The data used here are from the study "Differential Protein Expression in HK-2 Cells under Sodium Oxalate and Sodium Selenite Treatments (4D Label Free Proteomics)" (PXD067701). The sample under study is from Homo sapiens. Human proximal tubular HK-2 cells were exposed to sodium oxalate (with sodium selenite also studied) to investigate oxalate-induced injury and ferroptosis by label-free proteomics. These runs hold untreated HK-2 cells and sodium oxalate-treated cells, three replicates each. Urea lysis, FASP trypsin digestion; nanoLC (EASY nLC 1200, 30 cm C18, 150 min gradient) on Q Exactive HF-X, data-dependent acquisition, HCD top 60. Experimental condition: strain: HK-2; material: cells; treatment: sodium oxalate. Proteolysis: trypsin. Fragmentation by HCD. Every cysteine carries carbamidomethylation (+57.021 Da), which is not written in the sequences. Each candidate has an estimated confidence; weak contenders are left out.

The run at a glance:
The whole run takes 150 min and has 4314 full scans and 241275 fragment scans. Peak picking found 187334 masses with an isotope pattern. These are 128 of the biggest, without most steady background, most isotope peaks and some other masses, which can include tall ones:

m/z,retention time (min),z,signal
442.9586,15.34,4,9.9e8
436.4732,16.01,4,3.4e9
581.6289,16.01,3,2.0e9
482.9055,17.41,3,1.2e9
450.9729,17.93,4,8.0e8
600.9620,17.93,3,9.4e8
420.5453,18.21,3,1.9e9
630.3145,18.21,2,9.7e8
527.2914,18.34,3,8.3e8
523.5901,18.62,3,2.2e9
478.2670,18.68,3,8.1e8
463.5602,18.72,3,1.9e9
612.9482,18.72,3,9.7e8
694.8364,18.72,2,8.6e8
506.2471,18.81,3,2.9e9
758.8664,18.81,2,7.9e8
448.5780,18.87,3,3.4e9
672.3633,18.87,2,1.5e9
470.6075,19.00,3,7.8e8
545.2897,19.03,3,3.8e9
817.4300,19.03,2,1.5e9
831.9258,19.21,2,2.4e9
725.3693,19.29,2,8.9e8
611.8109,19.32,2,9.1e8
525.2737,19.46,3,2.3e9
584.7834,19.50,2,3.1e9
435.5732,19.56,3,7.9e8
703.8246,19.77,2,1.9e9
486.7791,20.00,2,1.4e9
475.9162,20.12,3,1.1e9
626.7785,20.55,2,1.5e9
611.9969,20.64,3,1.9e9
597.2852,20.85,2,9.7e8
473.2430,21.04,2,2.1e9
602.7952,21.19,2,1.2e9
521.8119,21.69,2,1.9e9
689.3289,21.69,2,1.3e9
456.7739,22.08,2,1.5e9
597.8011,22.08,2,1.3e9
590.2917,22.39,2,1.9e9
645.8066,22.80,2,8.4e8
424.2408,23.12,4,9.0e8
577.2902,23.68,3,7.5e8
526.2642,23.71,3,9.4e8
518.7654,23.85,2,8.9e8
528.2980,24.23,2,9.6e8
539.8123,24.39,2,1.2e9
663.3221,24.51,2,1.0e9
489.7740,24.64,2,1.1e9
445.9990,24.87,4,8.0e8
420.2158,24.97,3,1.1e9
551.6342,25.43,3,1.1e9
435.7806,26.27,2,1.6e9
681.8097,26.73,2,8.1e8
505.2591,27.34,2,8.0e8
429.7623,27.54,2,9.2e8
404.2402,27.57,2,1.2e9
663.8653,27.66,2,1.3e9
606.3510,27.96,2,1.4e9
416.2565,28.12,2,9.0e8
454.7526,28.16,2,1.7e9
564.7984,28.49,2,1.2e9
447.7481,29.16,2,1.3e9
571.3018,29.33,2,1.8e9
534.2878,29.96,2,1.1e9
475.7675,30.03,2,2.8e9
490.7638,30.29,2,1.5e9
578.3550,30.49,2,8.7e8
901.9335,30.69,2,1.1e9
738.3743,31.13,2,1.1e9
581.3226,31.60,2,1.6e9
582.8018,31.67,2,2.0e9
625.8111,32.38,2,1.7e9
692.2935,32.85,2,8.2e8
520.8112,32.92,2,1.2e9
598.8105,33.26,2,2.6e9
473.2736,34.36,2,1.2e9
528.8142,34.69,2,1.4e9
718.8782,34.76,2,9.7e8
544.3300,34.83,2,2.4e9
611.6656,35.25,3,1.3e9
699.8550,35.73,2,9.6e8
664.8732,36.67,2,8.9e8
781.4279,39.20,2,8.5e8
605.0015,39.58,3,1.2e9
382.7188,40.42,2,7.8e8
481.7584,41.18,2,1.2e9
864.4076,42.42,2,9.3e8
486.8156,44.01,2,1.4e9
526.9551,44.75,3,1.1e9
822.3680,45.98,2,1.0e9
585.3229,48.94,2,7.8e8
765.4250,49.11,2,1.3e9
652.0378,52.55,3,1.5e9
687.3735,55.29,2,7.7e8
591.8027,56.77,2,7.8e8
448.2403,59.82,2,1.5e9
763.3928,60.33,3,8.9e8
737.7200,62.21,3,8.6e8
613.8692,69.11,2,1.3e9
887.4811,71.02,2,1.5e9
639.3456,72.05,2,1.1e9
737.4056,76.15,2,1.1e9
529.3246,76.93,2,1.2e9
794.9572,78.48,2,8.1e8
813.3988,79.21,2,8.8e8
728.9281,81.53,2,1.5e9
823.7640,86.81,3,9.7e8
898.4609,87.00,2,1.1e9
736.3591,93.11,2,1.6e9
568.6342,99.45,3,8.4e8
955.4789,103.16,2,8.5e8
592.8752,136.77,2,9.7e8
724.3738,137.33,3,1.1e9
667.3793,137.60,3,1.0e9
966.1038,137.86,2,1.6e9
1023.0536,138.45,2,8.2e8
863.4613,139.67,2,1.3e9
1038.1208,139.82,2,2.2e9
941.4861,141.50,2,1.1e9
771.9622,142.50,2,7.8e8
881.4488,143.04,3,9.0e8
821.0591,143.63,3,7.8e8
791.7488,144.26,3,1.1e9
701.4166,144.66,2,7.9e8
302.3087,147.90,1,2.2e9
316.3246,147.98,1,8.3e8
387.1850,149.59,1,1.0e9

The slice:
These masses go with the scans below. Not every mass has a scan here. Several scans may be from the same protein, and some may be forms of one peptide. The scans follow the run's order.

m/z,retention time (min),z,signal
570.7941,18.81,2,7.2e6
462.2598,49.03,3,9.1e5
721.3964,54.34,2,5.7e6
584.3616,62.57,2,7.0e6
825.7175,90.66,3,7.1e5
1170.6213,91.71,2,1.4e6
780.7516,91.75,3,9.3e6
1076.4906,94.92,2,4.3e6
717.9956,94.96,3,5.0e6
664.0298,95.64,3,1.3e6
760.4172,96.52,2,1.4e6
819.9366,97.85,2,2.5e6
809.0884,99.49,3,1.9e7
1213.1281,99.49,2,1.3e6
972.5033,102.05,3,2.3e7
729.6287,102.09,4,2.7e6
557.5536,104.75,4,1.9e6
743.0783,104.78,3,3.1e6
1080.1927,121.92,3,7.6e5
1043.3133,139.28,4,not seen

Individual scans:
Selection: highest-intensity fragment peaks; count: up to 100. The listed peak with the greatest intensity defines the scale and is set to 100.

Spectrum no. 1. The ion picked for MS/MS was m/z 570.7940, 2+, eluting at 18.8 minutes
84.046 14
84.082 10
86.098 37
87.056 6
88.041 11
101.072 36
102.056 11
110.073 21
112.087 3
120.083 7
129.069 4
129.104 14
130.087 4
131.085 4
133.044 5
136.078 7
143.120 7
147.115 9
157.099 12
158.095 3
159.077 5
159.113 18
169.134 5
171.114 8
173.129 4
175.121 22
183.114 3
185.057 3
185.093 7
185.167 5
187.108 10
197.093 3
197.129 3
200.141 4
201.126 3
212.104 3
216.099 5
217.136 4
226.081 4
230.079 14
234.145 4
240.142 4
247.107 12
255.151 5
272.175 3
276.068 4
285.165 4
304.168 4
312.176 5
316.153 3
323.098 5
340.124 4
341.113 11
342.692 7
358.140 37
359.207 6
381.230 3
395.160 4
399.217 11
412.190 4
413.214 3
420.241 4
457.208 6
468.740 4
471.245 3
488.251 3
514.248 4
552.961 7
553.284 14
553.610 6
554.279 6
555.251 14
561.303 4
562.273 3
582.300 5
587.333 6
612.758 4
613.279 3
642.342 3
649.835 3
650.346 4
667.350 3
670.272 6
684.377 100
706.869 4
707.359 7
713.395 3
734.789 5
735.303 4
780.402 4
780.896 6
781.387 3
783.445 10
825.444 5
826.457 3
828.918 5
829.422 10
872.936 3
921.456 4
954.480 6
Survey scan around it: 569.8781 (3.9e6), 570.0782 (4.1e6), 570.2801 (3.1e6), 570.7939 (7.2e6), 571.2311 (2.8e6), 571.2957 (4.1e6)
Peak labels:
y1 +R: 175.121
y2 +P: 272.175
y3 +S: 359.207
y4 +E: 488.251
y6 +PV: 684.377
y6 2+: 342.692
y7 +V: 783.445
b2 +DN: 230.079
b3 +Q: 358.140
b4 +V: 457.208
y1-NH3: 158.095
y2-NH3: 255.151
y6-NH3: 667.350
b3-H2O: 340.124
b3-NH3: 341.113
a1: 88.041
parent-NH3 2+: 562.273
internal-VES: 316.153
immonium E-H2O: 84.046
immonium N: 87.056
immonium Q: 101.072
immonium E: 102.056
immonium R-NH3: 112.087
Rank 1: DNQVPVESPR - 99%
Protein: Small ribosomal subunit protein mS29 (DAP3, P51398)

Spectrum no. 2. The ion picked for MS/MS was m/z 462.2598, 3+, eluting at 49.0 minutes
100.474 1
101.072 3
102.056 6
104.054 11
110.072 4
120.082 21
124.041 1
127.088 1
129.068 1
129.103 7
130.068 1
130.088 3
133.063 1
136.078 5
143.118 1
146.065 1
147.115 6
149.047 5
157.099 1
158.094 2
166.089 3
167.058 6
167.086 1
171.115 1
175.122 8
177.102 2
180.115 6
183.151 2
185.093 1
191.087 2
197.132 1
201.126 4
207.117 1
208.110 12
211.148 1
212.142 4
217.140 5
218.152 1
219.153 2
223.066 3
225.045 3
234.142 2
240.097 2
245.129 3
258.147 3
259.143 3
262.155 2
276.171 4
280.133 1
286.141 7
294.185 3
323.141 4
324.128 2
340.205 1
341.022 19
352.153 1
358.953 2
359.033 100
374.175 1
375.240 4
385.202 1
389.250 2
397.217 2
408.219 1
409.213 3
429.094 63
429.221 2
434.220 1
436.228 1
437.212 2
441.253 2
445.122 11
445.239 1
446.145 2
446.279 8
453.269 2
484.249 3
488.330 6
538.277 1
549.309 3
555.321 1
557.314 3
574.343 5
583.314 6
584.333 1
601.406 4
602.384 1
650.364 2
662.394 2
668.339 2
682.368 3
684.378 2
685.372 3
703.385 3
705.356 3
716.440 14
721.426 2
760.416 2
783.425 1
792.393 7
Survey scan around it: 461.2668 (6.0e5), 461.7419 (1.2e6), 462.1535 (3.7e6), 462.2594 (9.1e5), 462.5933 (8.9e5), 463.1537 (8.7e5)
Peak labels:
y1 +R: 175.122
y2 +T: 276.171
y3 +I: 389.250
y4 +G: 446.279
y5 +Q: 574.343
y6 +E: 703.385
b2 +SP: 185.093
b5 +LGE: 484.249
b6 +V: 583.314
y1-NH3: 158.094
y2-NH3: 259.143
y5-NH3: 557.314
y6-H2O: 685.372
b2-H2O: 167.086
a2: 157.099
a6: 555.321
immonium Q: 101.072
immonium E: 102.056
Rank 1: SPLGEVVEQGITR - 90%
Protein: Small ribosomal subunit protein mS29 (DAP3, P51398)

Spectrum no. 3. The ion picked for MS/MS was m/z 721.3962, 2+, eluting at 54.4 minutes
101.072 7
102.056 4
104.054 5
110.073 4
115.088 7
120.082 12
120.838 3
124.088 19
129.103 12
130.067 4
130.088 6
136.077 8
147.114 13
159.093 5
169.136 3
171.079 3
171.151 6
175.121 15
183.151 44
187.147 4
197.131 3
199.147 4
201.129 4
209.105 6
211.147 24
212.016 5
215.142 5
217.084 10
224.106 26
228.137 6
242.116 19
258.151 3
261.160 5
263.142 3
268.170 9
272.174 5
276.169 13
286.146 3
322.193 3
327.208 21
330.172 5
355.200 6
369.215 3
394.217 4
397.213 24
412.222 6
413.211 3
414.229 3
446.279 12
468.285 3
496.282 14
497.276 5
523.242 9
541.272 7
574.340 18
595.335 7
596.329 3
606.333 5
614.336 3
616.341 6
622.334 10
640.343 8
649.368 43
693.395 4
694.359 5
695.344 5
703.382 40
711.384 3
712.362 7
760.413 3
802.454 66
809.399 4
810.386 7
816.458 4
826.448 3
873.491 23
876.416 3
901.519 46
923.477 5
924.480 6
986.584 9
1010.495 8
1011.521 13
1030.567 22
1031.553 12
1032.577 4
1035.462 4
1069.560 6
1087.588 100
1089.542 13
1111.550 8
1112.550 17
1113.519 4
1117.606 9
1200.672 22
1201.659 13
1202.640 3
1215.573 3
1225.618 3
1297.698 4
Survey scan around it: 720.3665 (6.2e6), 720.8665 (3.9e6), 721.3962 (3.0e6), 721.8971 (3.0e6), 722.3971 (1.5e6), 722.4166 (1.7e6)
Against scan 2, the neutral mass is about 57.02 Da heavier. The peaks in common include that scan's y1, y2, y4, y5 and y6. Shifted by that mass: scan 2's b2 to 242.116 (b3 here), b5 to 541.272 (b6 here), b6 to 640.343 (b7 here).
Peak labels:
y1 +R: 175.121
y2 +T: 276.169
y4 +GI: 446.279
y5 +Q: 574.340
y6 +E: 703.382
y7 +V: 802.454
y8 +V: 901.519
y9 +E: 1030.567
y10 +G: 1087.588
y11 +L: 1200.672
y12 2+ +P: 649.368
b3 +GSP: 242.116
b4 +L: 355.200
b5 +G: 412.222
b6 +E: 541.272
b7 +V: 640.343
y10-H2O: 1069.560
b3-H2O: 224.106
b5-H2O: 394.217
b7-H2O: 622.334
a4: 327.208
internal-VV-CO: 171.151
internal-PL-CO: 183.151
internal-IT-CO: 187.147
internal-IT-H2O: 197.131
internal-VV: 199.147
internal-PL: 211.147
internal-IT: 215.142
internal-PLG: 268.170
internal-PLGE: 397.213
internal-PLGEV: 496.282
immonium Q: 101.072
immonium E: 102.056
Rank 1: GSPLGEVVEQGITR - 99%
Protein: Small ribosomal subunit protein mS29 (DAP3, P51398)

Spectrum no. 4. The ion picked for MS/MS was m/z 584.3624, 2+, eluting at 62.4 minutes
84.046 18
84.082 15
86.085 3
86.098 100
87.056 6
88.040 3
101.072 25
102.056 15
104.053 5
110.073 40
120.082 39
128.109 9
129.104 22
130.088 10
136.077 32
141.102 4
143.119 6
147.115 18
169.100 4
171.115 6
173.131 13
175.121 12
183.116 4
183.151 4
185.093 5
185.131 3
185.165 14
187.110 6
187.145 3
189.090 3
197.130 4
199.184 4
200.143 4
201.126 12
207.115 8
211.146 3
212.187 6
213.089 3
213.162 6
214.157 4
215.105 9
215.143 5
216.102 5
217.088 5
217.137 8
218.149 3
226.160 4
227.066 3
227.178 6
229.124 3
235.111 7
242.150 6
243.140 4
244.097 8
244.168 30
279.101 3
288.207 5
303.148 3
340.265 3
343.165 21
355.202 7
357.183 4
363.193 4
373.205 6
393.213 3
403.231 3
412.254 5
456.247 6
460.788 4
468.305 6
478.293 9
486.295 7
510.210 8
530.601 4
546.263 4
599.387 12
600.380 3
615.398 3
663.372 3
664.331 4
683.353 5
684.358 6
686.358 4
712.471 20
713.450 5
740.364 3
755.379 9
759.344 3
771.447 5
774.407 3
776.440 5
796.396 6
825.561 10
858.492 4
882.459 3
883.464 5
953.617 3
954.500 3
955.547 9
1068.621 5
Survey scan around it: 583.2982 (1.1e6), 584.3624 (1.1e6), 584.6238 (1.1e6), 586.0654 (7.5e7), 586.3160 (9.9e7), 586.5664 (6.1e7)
Peak labels:
y1 +K: 147.115
y5: 599.387
y6 +I: 712.471
y7 +L: 825.561
b4: 343.165
b5 +L: 456.247
y1-NH3: 130.088
a2: 129.104
immonium E-H2O: 84.046
immonium K-NH3: 84.082
immonium L/I: 86.098
immonium E: 102.056
Rank 1: GVEGLIEPLLK - 40%; alternatively anything else - 60%
Protein: 5'-nucleotidase (NT5E, P21589), if the peptide is right

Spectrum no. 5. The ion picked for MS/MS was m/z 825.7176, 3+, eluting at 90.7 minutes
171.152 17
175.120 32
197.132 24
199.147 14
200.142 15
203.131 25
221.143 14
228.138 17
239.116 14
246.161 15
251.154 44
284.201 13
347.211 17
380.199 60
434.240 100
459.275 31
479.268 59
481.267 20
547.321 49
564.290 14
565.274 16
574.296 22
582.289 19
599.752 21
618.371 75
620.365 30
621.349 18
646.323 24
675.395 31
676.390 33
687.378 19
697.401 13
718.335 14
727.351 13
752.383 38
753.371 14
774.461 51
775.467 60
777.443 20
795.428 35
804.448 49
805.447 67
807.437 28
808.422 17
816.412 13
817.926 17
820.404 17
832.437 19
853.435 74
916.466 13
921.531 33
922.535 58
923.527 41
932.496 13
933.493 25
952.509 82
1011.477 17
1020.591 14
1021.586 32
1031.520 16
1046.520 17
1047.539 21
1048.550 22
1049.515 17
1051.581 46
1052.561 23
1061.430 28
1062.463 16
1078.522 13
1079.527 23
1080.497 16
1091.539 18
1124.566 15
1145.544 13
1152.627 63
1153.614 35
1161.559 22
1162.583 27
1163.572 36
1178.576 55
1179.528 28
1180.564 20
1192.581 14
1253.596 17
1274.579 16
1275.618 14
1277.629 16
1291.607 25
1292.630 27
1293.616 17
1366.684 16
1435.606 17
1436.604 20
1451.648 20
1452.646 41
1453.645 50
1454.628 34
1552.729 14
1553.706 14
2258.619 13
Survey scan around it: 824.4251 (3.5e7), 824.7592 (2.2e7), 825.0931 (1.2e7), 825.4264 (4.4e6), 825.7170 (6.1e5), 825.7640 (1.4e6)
Peak labels:
y1 +R: 175.120
y5: 459.275
y6 +N[Deamidated]: 574.296
y7 +L: 687.378
y10 +MCI: 1091.539
y11 +S: 1178.576
y12 +V: 1277.629
b2 +HT: 239.116
b8: 1061.430
b9 2+ +H: 599.752
y11-NH3: 1161.559
Rank 1: HTDEMFWNHVSMCILN[Deamidated]GGGIR - 90%
Protein: 5'-nucleotidase (NT5E, P21589)

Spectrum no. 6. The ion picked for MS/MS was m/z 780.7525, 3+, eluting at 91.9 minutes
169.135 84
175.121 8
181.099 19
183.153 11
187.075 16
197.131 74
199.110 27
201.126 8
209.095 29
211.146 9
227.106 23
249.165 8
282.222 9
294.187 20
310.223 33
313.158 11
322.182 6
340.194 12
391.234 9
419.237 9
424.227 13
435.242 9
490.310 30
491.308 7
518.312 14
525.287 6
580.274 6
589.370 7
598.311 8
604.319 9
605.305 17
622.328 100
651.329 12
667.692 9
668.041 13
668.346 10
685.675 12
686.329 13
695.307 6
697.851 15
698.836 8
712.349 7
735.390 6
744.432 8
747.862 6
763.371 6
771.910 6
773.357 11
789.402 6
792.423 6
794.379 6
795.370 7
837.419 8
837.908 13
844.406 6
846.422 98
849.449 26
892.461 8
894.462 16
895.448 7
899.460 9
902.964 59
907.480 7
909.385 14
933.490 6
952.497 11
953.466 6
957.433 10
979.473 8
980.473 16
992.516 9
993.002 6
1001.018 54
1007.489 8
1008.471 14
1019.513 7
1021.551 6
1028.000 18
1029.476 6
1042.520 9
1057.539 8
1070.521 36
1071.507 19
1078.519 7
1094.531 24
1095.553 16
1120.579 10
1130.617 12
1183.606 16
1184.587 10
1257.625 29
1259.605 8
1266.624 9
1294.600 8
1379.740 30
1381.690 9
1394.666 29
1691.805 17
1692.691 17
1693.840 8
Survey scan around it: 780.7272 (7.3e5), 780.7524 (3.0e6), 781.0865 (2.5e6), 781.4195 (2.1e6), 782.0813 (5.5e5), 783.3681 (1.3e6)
Peak labels:
y3 +NYK: 424.227
y5 +PT: 622.328
y6 +I: 735.390
y7 +G: 792.423
y8 +G: 849.449
y9 +M: 980.473
y10 +N: 1094.531
y12 +HY: 1394.666
y15 +PTV: 1691.805
y15 2+: 846.422
y16 2+ +L: 902.964
y17 2+ +V: 952.497
y18 2+ +P: 1001.018
y19 2+ +I: 1057.539
b2 +EP: 227.106
y5-H2O: 604.319
y5-NH3: 605.305
y15-H2O 2+: 837.419
y15-NH3 2+: 837.908
y18-NH3 2+: 992.516
b2-H2O: 209.095
b3-H2O: 322.182
b4-H2O: 419.237
b17-H2O 2+: 899.460
b19-NH3 2+: 1007.489
a2: 199.110
Rank 1: EPIPVLPTVHYNMGGIPTNYK - 99%
Protein: Succinate dehydrogenase [ubiquinone] flavoprotein subunit, mitochondrial (SDHA, P31040)

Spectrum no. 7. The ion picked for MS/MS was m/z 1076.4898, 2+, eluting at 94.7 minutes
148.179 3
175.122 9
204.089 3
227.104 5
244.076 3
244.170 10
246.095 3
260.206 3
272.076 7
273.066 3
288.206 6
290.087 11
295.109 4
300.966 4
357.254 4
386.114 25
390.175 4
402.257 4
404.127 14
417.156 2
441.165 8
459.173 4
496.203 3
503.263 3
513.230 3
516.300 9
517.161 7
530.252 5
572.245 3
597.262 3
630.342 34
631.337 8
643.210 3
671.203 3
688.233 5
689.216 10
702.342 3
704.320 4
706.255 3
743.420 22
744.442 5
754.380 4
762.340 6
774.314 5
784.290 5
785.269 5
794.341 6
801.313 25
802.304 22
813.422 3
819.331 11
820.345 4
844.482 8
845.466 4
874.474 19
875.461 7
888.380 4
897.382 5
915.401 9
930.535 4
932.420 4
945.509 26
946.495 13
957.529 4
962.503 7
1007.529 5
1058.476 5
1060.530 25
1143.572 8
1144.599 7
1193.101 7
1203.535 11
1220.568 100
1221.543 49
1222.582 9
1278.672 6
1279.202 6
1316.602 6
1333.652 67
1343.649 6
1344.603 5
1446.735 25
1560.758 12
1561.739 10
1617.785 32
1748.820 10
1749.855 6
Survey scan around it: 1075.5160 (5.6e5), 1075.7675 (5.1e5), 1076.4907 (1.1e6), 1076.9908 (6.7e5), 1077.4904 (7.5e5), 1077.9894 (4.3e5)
Peak labels:
y1 +R: 175.122
y2 +L: 288.206
y3 +N: 402.257
y4 +N: 516.300
y5 +N: 630.342
y6 +I: 743.420
y7 +M: 874.474
y8 +A: 945.509
y9 +D: 1060.530
y10 +C: 1220.568
y11 +I: 1333.652
y12 +L: 1446.735
y13 +N: 1560.758
y14 +G: 1617.785
y15 +M: 1748.820
b2 +EC: 290.087
b3 +N: 404.127
b7: 819.331
b8 +I: 932.420
y10-NH3: 1203.535
y11-NH3: 1316.602
b2-H2O: 272.076
b3-H2O: 386.114
b4-H2O: 517.161
b6-H2O: 688.233
b6-NH3: 689.216
b7-H2O: 801.313
b7-NH3: 802.304
internal-NM: 246.095
Rank 1: ECNMGNLICDAMINNNLR - 99%
Protein: 5'-nucleotidase (NT5E, P21589)

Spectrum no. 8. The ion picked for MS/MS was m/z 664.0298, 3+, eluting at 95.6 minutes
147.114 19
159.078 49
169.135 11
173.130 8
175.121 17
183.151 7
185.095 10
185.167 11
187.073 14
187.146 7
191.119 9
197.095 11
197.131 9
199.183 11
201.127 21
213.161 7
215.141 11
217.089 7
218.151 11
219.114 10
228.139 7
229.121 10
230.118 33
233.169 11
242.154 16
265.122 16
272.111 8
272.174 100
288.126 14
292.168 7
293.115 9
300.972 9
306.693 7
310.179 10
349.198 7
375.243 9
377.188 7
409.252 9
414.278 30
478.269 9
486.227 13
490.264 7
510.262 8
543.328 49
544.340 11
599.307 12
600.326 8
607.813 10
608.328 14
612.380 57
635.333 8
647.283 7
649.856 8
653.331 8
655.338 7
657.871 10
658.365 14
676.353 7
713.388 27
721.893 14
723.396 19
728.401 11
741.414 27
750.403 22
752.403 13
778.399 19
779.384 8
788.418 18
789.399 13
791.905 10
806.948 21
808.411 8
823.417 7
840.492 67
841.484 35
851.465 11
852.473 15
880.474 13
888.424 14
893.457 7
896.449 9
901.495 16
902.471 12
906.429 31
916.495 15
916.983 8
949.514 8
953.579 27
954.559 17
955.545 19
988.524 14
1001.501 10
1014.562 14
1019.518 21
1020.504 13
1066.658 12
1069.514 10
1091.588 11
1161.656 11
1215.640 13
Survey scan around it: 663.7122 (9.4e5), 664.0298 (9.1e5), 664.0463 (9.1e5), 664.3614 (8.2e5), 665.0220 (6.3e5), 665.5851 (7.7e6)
Peak labels:
y1 +R: 175.121
y4 +DLS: 490.264
y5 +Y: 653.331
y6 +V: 752.403
y7 +V: 851.465
y8 +H: 988.524
y11 +GGI: 1215.640
y11 2+: 608.328
y12 2+ +V: 657.871
y13 2+ +Q: 721.893
y16 2+ +EFL: 916.495
b2 +TG: 159.078
b15 2+: 808.411
y13-NH3 2+: 713.388
Rank 1: TGEFLQVGGIHVVYDLSR - 90%
Protein: 5'-nucleotidase (NT5E, P21589)

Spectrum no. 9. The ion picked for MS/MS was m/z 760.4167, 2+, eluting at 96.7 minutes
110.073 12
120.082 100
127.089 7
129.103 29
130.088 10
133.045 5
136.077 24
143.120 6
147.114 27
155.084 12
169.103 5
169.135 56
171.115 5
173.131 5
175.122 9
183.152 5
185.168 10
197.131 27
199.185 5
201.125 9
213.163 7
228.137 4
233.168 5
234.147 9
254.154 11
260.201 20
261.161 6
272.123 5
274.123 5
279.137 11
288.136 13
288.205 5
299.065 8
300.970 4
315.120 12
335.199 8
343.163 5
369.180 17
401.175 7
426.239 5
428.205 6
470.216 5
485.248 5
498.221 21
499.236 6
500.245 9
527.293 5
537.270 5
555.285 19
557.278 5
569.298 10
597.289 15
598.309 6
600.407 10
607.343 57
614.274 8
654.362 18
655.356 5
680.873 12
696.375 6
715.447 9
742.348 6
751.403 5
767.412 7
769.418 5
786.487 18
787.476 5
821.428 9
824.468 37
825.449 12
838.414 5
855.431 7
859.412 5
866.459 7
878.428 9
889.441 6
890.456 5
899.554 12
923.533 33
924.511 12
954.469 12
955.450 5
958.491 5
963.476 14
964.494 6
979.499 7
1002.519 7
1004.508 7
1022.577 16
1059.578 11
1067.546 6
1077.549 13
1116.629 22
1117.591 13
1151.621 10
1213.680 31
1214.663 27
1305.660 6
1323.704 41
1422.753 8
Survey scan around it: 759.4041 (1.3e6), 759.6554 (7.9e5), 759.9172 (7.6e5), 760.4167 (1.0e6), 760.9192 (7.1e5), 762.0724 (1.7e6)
Peak labels:
y1 +K: 147.114
y2 +S: 234.147
y3 +T: 335.199
y5 +GY: 555.285
y6 +V: 654.362
y8 +GI: 824.468
y9 +V: 923.533
y10 +V: 1022.577
y11 +E: 1151.621
y13 +GD: 1323.704
y14 +V: 1422.753
b2 +PV: 197.131
b3 +G: 254.154
b4 +D: 369.180
b5 +E: 498.221
b6 +V: 597.289
b7 +V: 696.375
b9 +GI: 866.459
y1-H2O: 129.103
y1-NH3: 130.088
y5-H2O: 537.270
y13-H2O: 1305.660
a2: 169.135
a6: 569.298
parent-H2O 2+: 751.403
immonium Y: 136.077
Rank 1: PVGDEVVGIVGYTSK - 99%
Protein: 5'-nucleotidase (NT5E, P21589)

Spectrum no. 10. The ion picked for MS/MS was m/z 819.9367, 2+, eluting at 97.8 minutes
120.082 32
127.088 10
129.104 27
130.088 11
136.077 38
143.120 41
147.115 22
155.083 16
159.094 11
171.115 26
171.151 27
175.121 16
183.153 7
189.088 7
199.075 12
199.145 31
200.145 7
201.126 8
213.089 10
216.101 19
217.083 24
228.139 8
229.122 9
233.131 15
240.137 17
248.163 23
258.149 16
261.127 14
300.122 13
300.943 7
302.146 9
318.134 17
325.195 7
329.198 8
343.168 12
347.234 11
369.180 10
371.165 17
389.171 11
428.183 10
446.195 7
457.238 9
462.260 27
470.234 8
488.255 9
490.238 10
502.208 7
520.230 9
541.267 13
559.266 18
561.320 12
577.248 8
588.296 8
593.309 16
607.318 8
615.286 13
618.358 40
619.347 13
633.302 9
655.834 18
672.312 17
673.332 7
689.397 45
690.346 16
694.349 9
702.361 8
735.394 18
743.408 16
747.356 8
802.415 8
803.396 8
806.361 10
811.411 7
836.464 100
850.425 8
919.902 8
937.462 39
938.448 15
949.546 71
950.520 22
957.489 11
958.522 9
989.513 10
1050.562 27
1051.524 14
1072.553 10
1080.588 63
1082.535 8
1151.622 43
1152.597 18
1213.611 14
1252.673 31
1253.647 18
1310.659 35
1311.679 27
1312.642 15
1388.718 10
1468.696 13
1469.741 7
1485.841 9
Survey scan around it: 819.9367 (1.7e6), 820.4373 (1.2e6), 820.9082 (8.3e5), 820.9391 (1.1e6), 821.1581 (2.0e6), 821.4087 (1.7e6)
Peak labels:
y1 +K: 147.115
y2 +T: 248.163
y3 +V: 347.234
y4 +D: 462.260
y5 +V: 561.320
y6 +G: 618.358
y7 +A: 689.397
y8 +F: 836.464
y9 +I: 949.546
y10 +M: 1080.588
y11 +A: 1151.622
y12 +T: 1252.673
b2 +GI: 171.115
b3 +S: 258.149
b8: 803.396
y1-H2O: 129.104
y1-NH3: 130.088
b3-H2O: 240.137
b4-H2O: 369.180
b5-H2O: 470.234
b6-H2O: 541.267
b7-H2O: 672.312
a2: 143.120
parent-NH3 2+: 811.411
internal-SET-H2O: 300.122
internal-SET: 318.134
internal-SETA: 389.171
immonium F: 120.082
Rank 1: GISETAMIFAGVDVTK - 99%
Protein: Succinate dehydrogenase [ubiquinone] flavoprotein subunit, mitochondrial (SDHA, P31040)

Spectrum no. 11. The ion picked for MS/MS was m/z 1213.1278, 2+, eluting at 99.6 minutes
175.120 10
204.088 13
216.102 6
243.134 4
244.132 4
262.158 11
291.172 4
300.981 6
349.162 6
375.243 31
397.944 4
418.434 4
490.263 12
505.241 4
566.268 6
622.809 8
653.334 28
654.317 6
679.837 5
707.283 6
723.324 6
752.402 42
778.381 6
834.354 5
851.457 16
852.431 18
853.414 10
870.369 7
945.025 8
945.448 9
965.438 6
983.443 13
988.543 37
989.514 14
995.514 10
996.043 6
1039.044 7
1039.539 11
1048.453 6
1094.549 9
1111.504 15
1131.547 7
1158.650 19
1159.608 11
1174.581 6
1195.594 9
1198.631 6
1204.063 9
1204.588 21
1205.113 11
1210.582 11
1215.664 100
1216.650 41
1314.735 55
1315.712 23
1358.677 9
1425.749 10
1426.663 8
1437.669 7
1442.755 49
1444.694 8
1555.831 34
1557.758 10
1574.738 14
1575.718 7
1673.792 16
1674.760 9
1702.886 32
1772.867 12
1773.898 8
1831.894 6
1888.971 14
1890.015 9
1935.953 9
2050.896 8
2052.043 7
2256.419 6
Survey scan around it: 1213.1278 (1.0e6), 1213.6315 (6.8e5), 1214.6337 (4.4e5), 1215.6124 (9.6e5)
Relative to scan 8, this peptide measures about 435.17 Da heavier. The peaks in common include that scan's y1, y4, y5, y6, y7 and y11.
Peak labels:
y1 +R: 175.120
y4 +DLS: 490.263
y5 +Y: 653.334
y6 +V: 752.402
y7 +V: 851.457
y11: 1215.664
y12 +V: 1314.735
y13 +Q: 1442.755
y14 +L: 1555.831
y17 +GEF: 1888.971
y18 2+ +T: 995.514
y19 2+ +S: 1039.044
b8: 870.369
b9 +L: 983.443
b10 +Q: 1111.504
b11 +V: 1210.582
b15: 1574.738
b17 +VV: 1772.867
b18 +Y: 1935.953
y11-NH3: 1198.631
y13-NH3: 1425.749
y20-NH3 2+: 1094.549
b9-H2O: 965.438
b15-NH3: 1557.758
parent-NH3 2+: 1204.588
y19 2+ M+1: 1039.539
Rank 1: YGQSTGEFLQVGGIHVVYDLSR - 99%
Protein: 5'-nucleotidase (NT5E, P21589)

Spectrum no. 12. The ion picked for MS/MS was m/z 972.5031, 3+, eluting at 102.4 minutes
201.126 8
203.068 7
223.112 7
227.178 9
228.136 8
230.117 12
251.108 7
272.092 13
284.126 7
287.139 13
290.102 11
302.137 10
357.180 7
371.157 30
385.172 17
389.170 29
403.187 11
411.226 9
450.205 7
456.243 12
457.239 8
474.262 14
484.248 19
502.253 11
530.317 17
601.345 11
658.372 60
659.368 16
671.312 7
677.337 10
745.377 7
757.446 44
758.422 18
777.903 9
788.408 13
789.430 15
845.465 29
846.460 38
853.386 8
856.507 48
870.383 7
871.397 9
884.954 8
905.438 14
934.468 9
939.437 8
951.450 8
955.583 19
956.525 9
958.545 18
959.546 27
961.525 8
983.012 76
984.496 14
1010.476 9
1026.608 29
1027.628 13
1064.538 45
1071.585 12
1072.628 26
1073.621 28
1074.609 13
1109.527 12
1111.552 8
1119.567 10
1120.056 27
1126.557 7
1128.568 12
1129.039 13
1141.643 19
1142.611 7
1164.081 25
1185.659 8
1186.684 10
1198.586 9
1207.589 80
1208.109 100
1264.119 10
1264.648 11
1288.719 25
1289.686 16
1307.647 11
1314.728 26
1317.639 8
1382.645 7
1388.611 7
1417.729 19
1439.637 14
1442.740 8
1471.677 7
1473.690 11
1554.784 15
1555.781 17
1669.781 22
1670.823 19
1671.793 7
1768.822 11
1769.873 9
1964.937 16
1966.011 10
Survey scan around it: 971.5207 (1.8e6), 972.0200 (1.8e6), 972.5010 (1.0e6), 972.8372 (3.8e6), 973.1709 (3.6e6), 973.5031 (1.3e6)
Peak labels:
y7: 601.345
y8 +G: 658.372
y9 +V: 757.446
y10 +V: 856.507
y11 +V: 955.583
y12 +A: 1026.608
y13 +D: 1141.643
y14 +F: 1288.719
y15 +E: 1417.729
y16 +H: 1554.784
y16 2+: 777.903
y18 2+ +VD: 884.954
y20 2+ +PV: 983.012
y21 2+ +Y: 1064.538
y22 2+ +Q: 1128.568
y23 2+ +A: 1164.081
y24 2+ +S: 1207.589
y26 2+ +SI: 1307.647
b3 +VSD: 302.137
b4 +S: 389.170
b5 +I: 502.253
b9: 951.450
y22-H2O 2+: 1119.567
y22-NH3 2+: 1120.056
y24-H2O 2+: 1198.586
b3-H2O: 284.126
b4-H2O: 371.157
b5-H2O: 484.248
internal-SI: 201.126
internal-SD: 203.068
internal-VGA: 228.136
internal-SAQ: 287.139
internal-SDSI: 403.187
internal-PVVD: 411.226
y16 M+1: 1555.781
Rank 1: VSDSISAQYPVVDHEFDAVVVGAGGAGLR - 99%
Protein: Succinate dehydrogenase [ubiquinone] flavoprotein subunit, mitochondrial (SDHA, P31040)

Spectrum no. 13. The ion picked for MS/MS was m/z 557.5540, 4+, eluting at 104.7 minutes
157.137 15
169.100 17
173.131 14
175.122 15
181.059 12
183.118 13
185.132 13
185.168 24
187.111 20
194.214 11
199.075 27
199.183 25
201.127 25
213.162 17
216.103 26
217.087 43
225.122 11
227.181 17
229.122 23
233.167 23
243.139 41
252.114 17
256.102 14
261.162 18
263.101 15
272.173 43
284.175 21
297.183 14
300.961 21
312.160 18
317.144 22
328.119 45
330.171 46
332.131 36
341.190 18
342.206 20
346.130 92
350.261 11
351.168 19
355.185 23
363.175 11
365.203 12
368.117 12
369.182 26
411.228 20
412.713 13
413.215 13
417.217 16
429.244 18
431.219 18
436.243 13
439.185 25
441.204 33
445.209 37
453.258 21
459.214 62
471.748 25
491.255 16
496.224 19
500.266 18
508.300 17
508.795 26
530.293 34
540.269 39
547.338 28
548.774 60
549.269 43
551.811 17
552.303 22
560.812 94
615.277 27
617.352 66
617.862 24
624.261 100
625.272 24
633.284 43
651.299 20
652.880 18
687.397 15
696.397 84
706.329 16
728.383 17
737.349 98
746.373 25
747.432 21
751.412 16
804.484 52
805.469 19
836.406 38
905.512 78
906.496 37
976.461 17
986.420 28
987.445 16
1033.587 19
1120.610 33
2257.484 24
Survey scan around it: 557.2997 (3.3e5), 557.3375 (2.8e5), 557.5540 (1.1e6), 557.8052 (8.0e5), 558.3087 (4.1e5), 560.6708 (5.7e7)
Peak labels:
y1 +R: 175.122
y2 +P: 272.173
y4 +FK: 547.338
y4 3+: 183.118
y7 +GSL: 804.484
y8 +T: 905.512
y8 2+: 453.258
y9 +Q: 1033.587
y10 +S: 1120.610
y10 2+: 560.812
y11 2+ +L: 617.352
y12 2+ +A: 652.880
y13 2+ +S: 696.397
b6: 624.261
b7 +I: 737.349
b8 +V: 836.406
y9-H2O 2+: 508.300
y10-H2O 2+: 551.811
y10-NH3 2+: 552.303
y13-H2O 2+: 687.397
b10-H2O: 976.461
Rank 1: DWHGGAIVSALSQTGSLFKPR - 99%
Protein: Small ribosomal subunit protein mS29 (DAP3, P51398)

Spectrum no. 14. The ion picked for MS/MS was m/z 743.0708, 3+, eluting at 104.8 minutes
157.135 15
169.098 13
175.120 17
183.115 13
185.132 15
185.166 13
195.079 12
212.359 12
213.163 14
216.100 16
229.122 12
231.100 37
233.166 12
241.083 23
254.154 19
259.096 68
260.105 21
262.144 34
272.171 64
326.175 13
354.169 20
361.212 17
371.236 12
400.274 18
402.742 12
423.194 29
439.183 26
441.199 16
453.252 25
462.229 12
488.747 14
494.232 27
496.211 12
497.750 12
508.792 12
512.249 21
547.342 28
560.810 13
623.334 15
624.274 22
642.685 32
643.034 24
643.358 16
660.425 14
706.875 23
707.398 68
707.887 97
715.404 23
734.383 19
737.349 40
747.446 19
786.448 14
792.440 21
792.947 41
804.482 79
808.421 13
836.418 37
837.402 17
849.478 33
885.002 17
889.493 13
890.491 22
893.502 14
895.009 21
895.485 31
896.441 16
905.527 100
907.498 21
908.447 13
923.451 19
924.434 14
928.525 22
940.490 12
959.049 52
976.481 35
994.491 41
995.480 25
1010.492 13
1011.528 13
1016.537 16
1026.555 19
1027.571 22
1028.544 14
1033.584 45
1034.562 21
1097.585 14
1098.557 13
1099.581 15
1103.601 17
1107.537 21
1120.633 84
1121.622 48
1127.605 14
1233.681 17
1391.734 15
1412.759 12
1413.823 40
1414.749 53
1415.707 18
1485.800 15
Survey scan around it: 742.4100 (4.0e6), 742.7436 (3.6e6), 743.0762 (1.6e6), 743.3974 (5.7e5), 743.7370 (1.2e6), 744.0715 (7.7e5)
Same neutral mass as scan 13, at another charge and at about the same time. The peaks in common include that scan's y1, y2, y4, y7, y8, y9, y10 and y10 2+.
Peak labels:
y1 +R: 175.120
y2 +P: 272.171
y3 +K: 400.274
y4 +F: 547.342
y5 +L: 660.425
y6 +S: 747.446
y7 +G: 804.482
y7 2+: 402.742
y8 +T: 905.527
y9 +Q: 1033.584
y10 +S: 1120.633
y10 2+: 560.810
y11 +L: 1233.681
y18 2+: 895.009
b3 +DWH: 439.183
b7: 737.349
b8 +V: 836.418
b9 +S: 923.451
b9 2+: 462.229
b10 +A: 994.491
b10 2+: 497.750
b11 +L: 1107.537
y7-H2O: 786.448
y9-NH3: 1016.537
y9-NH3 2+: 508.792
y10-NH3: 1103.601
b10-H2O: 976.481
b10-H2O 2+: 488.747
a8: 808.421
Rank 1: DWHGGAIVSALSQTGSLFKPR - 99%
Protein: Small ribosomal subunit protein mS29 (DAP3, P51398)

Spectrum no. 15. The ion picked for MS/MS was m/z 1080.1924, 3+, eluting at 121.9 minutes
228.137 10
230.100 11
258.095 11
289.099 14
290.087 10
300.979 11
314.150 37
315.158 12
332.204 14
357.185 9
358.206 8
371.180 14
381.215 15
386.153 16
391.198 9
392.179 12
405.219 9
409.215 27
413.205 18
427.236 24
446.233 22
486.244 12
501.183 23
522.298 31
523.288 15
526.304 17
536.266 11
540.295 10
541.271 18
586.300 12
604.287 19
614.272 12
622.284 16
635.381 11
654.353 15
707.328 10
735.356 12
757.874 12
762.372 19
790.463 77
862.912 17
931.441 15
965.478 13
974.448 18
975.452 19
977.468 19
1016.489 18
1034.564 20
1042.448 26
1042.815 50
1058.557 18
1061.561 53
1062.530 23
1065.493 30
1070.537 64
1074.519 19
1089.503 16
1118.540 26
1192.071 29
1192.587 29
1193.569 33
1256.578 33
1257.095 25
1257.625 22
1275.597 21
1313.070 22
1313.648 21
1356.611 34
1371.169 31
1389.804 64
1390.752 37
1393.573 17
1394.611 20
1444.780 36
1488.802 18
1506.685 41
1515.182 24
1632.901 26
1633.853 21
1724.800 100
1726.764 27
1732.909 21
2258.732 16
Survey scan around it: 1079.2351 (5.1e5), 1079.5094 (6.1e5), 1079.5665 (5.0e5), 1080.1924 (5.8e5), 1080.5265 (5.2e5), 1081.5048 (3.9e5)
Peak labels:
y3 +GCR: 392.179
y6 +ITE: 735.356
y9 +GCL: 1065.493
y12 +YGA: 1356.611
y16: 1724.800
y16 2+: 862.912
y17 2+ +H: 931.441
y20 2+ +VQF: 1118.540
y21 2+ +F: 1192.071
y22 2+ +E: 1256.578
b3 +LPC: 371.180
b5 +QD: 614.272
parent-NH3 3+: 1074.519
Rank 1: LPCQDLEFVQFHPTGIYGAGCLITEGCR - 90%
Protein: Succinate dehydrogenase [ubiquinone] flavoprotein subunit, mitochondrial (SDHA, P31040)

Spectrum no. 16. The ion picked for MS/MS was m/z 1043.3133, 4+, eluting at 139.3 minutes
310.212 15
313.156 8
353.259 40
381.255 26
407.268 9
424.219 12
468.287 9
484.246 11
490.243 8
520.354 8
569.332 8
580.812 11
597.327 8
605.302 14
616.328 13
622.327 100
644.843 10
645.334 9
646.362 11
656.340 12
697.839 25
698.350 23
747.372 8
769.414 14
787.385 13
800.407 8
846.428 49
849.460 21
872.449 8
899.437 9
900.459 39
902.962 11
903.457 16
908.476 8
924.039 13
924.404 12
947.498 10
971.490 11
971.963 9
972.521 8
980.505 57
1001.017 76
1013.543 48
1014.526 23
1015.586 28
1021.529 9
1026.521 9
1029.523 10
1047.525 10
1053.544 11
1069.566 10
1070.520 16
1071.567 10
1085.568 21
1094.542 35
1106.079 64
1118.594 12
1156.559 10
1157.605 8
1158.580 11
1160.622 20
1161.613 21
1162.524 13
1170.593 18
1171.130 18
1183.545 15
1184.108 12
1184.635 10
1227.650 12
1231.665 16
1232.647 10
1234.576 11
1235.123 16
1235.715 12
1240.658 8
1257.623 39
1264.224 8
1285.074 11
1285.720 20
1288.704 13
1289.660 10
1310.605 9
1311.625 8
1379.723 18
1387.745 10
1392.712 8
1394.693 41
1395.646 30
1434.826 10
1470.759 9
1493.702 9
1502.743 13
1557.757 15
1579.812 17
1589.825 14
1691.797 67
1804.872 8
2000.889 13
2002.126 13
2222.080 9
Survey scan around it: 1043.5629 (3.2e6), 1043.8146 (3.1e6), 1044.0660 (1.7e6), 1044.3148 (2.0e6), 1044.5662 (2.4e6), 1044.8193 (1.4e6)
Compared with scan 6, this peptide measures about 1829.99 Da heavier. Shared peaks include scan 6's y3, y5, y8, y10, y15, y15 2+, y16 2+ and y18 2+.
Peak labels:
y3 +NYK: 424.219
y5 +PT: 622.327
y8 +GGI: 849.460
y9 +M: 980.505
y10 +N: 1094.542
y11 +Y: 1257.623
y12 2+ +H: 697.839
y13 +V: 1493.702
y13 2+: 747.372
y15 +PT: 1691.797
y15 2+: 846.428
y16 +L: 1804.872
y16 2+: 902.962
y18 2+ +PV: 1001.017
y20 2+ +PI: 1106.079
y21 2+ +E: 1170.593
b4: 381.255
b5 +S: 468.287
b6 +E: 597.327
b8 +TA: 769.414
b9 +M: 900.459
b10 +I: 1013.543
b11 +F: 1160.622
b14 +AGV: 1387.745
b15 +D: 1502.743
b21 2+: 1085.568
b25 2+: 1288.704
y5-NH3: 605.302
y21-H2O 2+: 1161.613
b19-H2O 2+: 971.490
b24-NH3 2+: 1231.665
a4: 353.259
a6: 569.332
internal-IPV: 310.212
internal-PIPV: 407.268
internal-PGISE: 484.246
internal-PIPVL: 520.354
y16 2+ M+1: 903.457
Rank 1: LPGISETAMIFAGVDVTKEPIPVLPTVHYNMGGIPTNYK - 99%
Protein: Succinate dehydrogenase [ubiquinone] flavoprotein subunit, mitochondrial (SDHA, P31040)

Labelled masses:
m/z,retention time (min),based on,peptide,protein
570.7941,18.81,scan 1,DNQVPVESPR,DAP3
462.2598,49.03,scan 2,SPLGEVVEQGITR,DAP3
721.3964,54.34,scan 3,GSPLGEVVEQGITR,DAP3
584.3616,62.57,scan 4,GVEGLIEPLLK (only a guess),"NT5E, if the peptide is right"
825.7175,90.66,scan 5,HTDEMFWNHVSMCILN[Deamidated]GGGIR,NT5E
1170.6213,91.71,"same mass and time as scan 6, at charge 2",EPIPVLPTVHYNMGGIPTNYK,SDHA
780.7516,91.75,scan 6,EPIPVLPTVHYNMGGIPTNYK,SDHA
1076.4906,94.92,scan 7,ECNMGNLICDAMINNNLR,NT5E
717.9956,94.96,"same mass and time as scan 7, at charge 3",ECNMGNLICDAMINNNLR,NT5E
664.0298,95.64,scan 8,TGEFLQVGGIHVVYDLSR,NT5E
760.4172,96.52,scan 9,PVGDEVVGIVGYTSK,NT5E
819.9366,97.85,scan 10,GISETAMIFAGVDVTK,SDHA
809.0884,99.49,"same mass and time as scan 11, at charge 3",YGQSTGEFLQVGGIHVVYDLSR,NT5E
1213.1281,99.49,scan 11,YGQSTGEFLQVGGIHVVYDLSR,NT5E
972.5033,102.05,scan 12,VSDSISAQYPVVDHEFDAVVVGAGGAGLR,SDHA
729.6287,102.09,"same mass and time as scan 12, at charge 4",VSDSISAQYPVVDHEFDAVVVGAGGAGLR,SDHA
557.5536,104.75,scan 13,DWHGGAIVSALSQTGSLFKPR,DAP3
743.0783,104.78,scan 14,DWHGGAIVSALSQTGSLFKPR,DAP3
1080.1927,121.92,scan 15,LPCQDLEFVQFHPTGIYGAGCLITEGCR,SDHA
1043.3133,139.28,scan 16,LPGISETAMIFAGVDVTKEPIPVLPTVHYNMGGIPTNYK,SDHA

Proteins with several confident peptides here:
- Scans 1, 2, 3, 13 and 14: 4 peptides of Small ribosomal subunit protein mS29 (DAP3, P51398). These scans cover residues 37-46, 219-232 and 300-320 of its 398 residues.
- Scans 5, 7, 8, 9 and 11: 5 peptides of 5'-nucleotidase (NT5E, P21589). These scans cover residues 165-179, 357-395 and 442-463 of its 574 residues. Scan 4 may belong here too.
- Scans 6, 10, 12, 15 and 16: 5 peptides of Succinate dehydrogenase [ubiquinone] flavoprotein subunit, mitochondrial (SDHA, P31040). These scans cover residues 47-75, 285-312 and 380-418 of its 664 residues.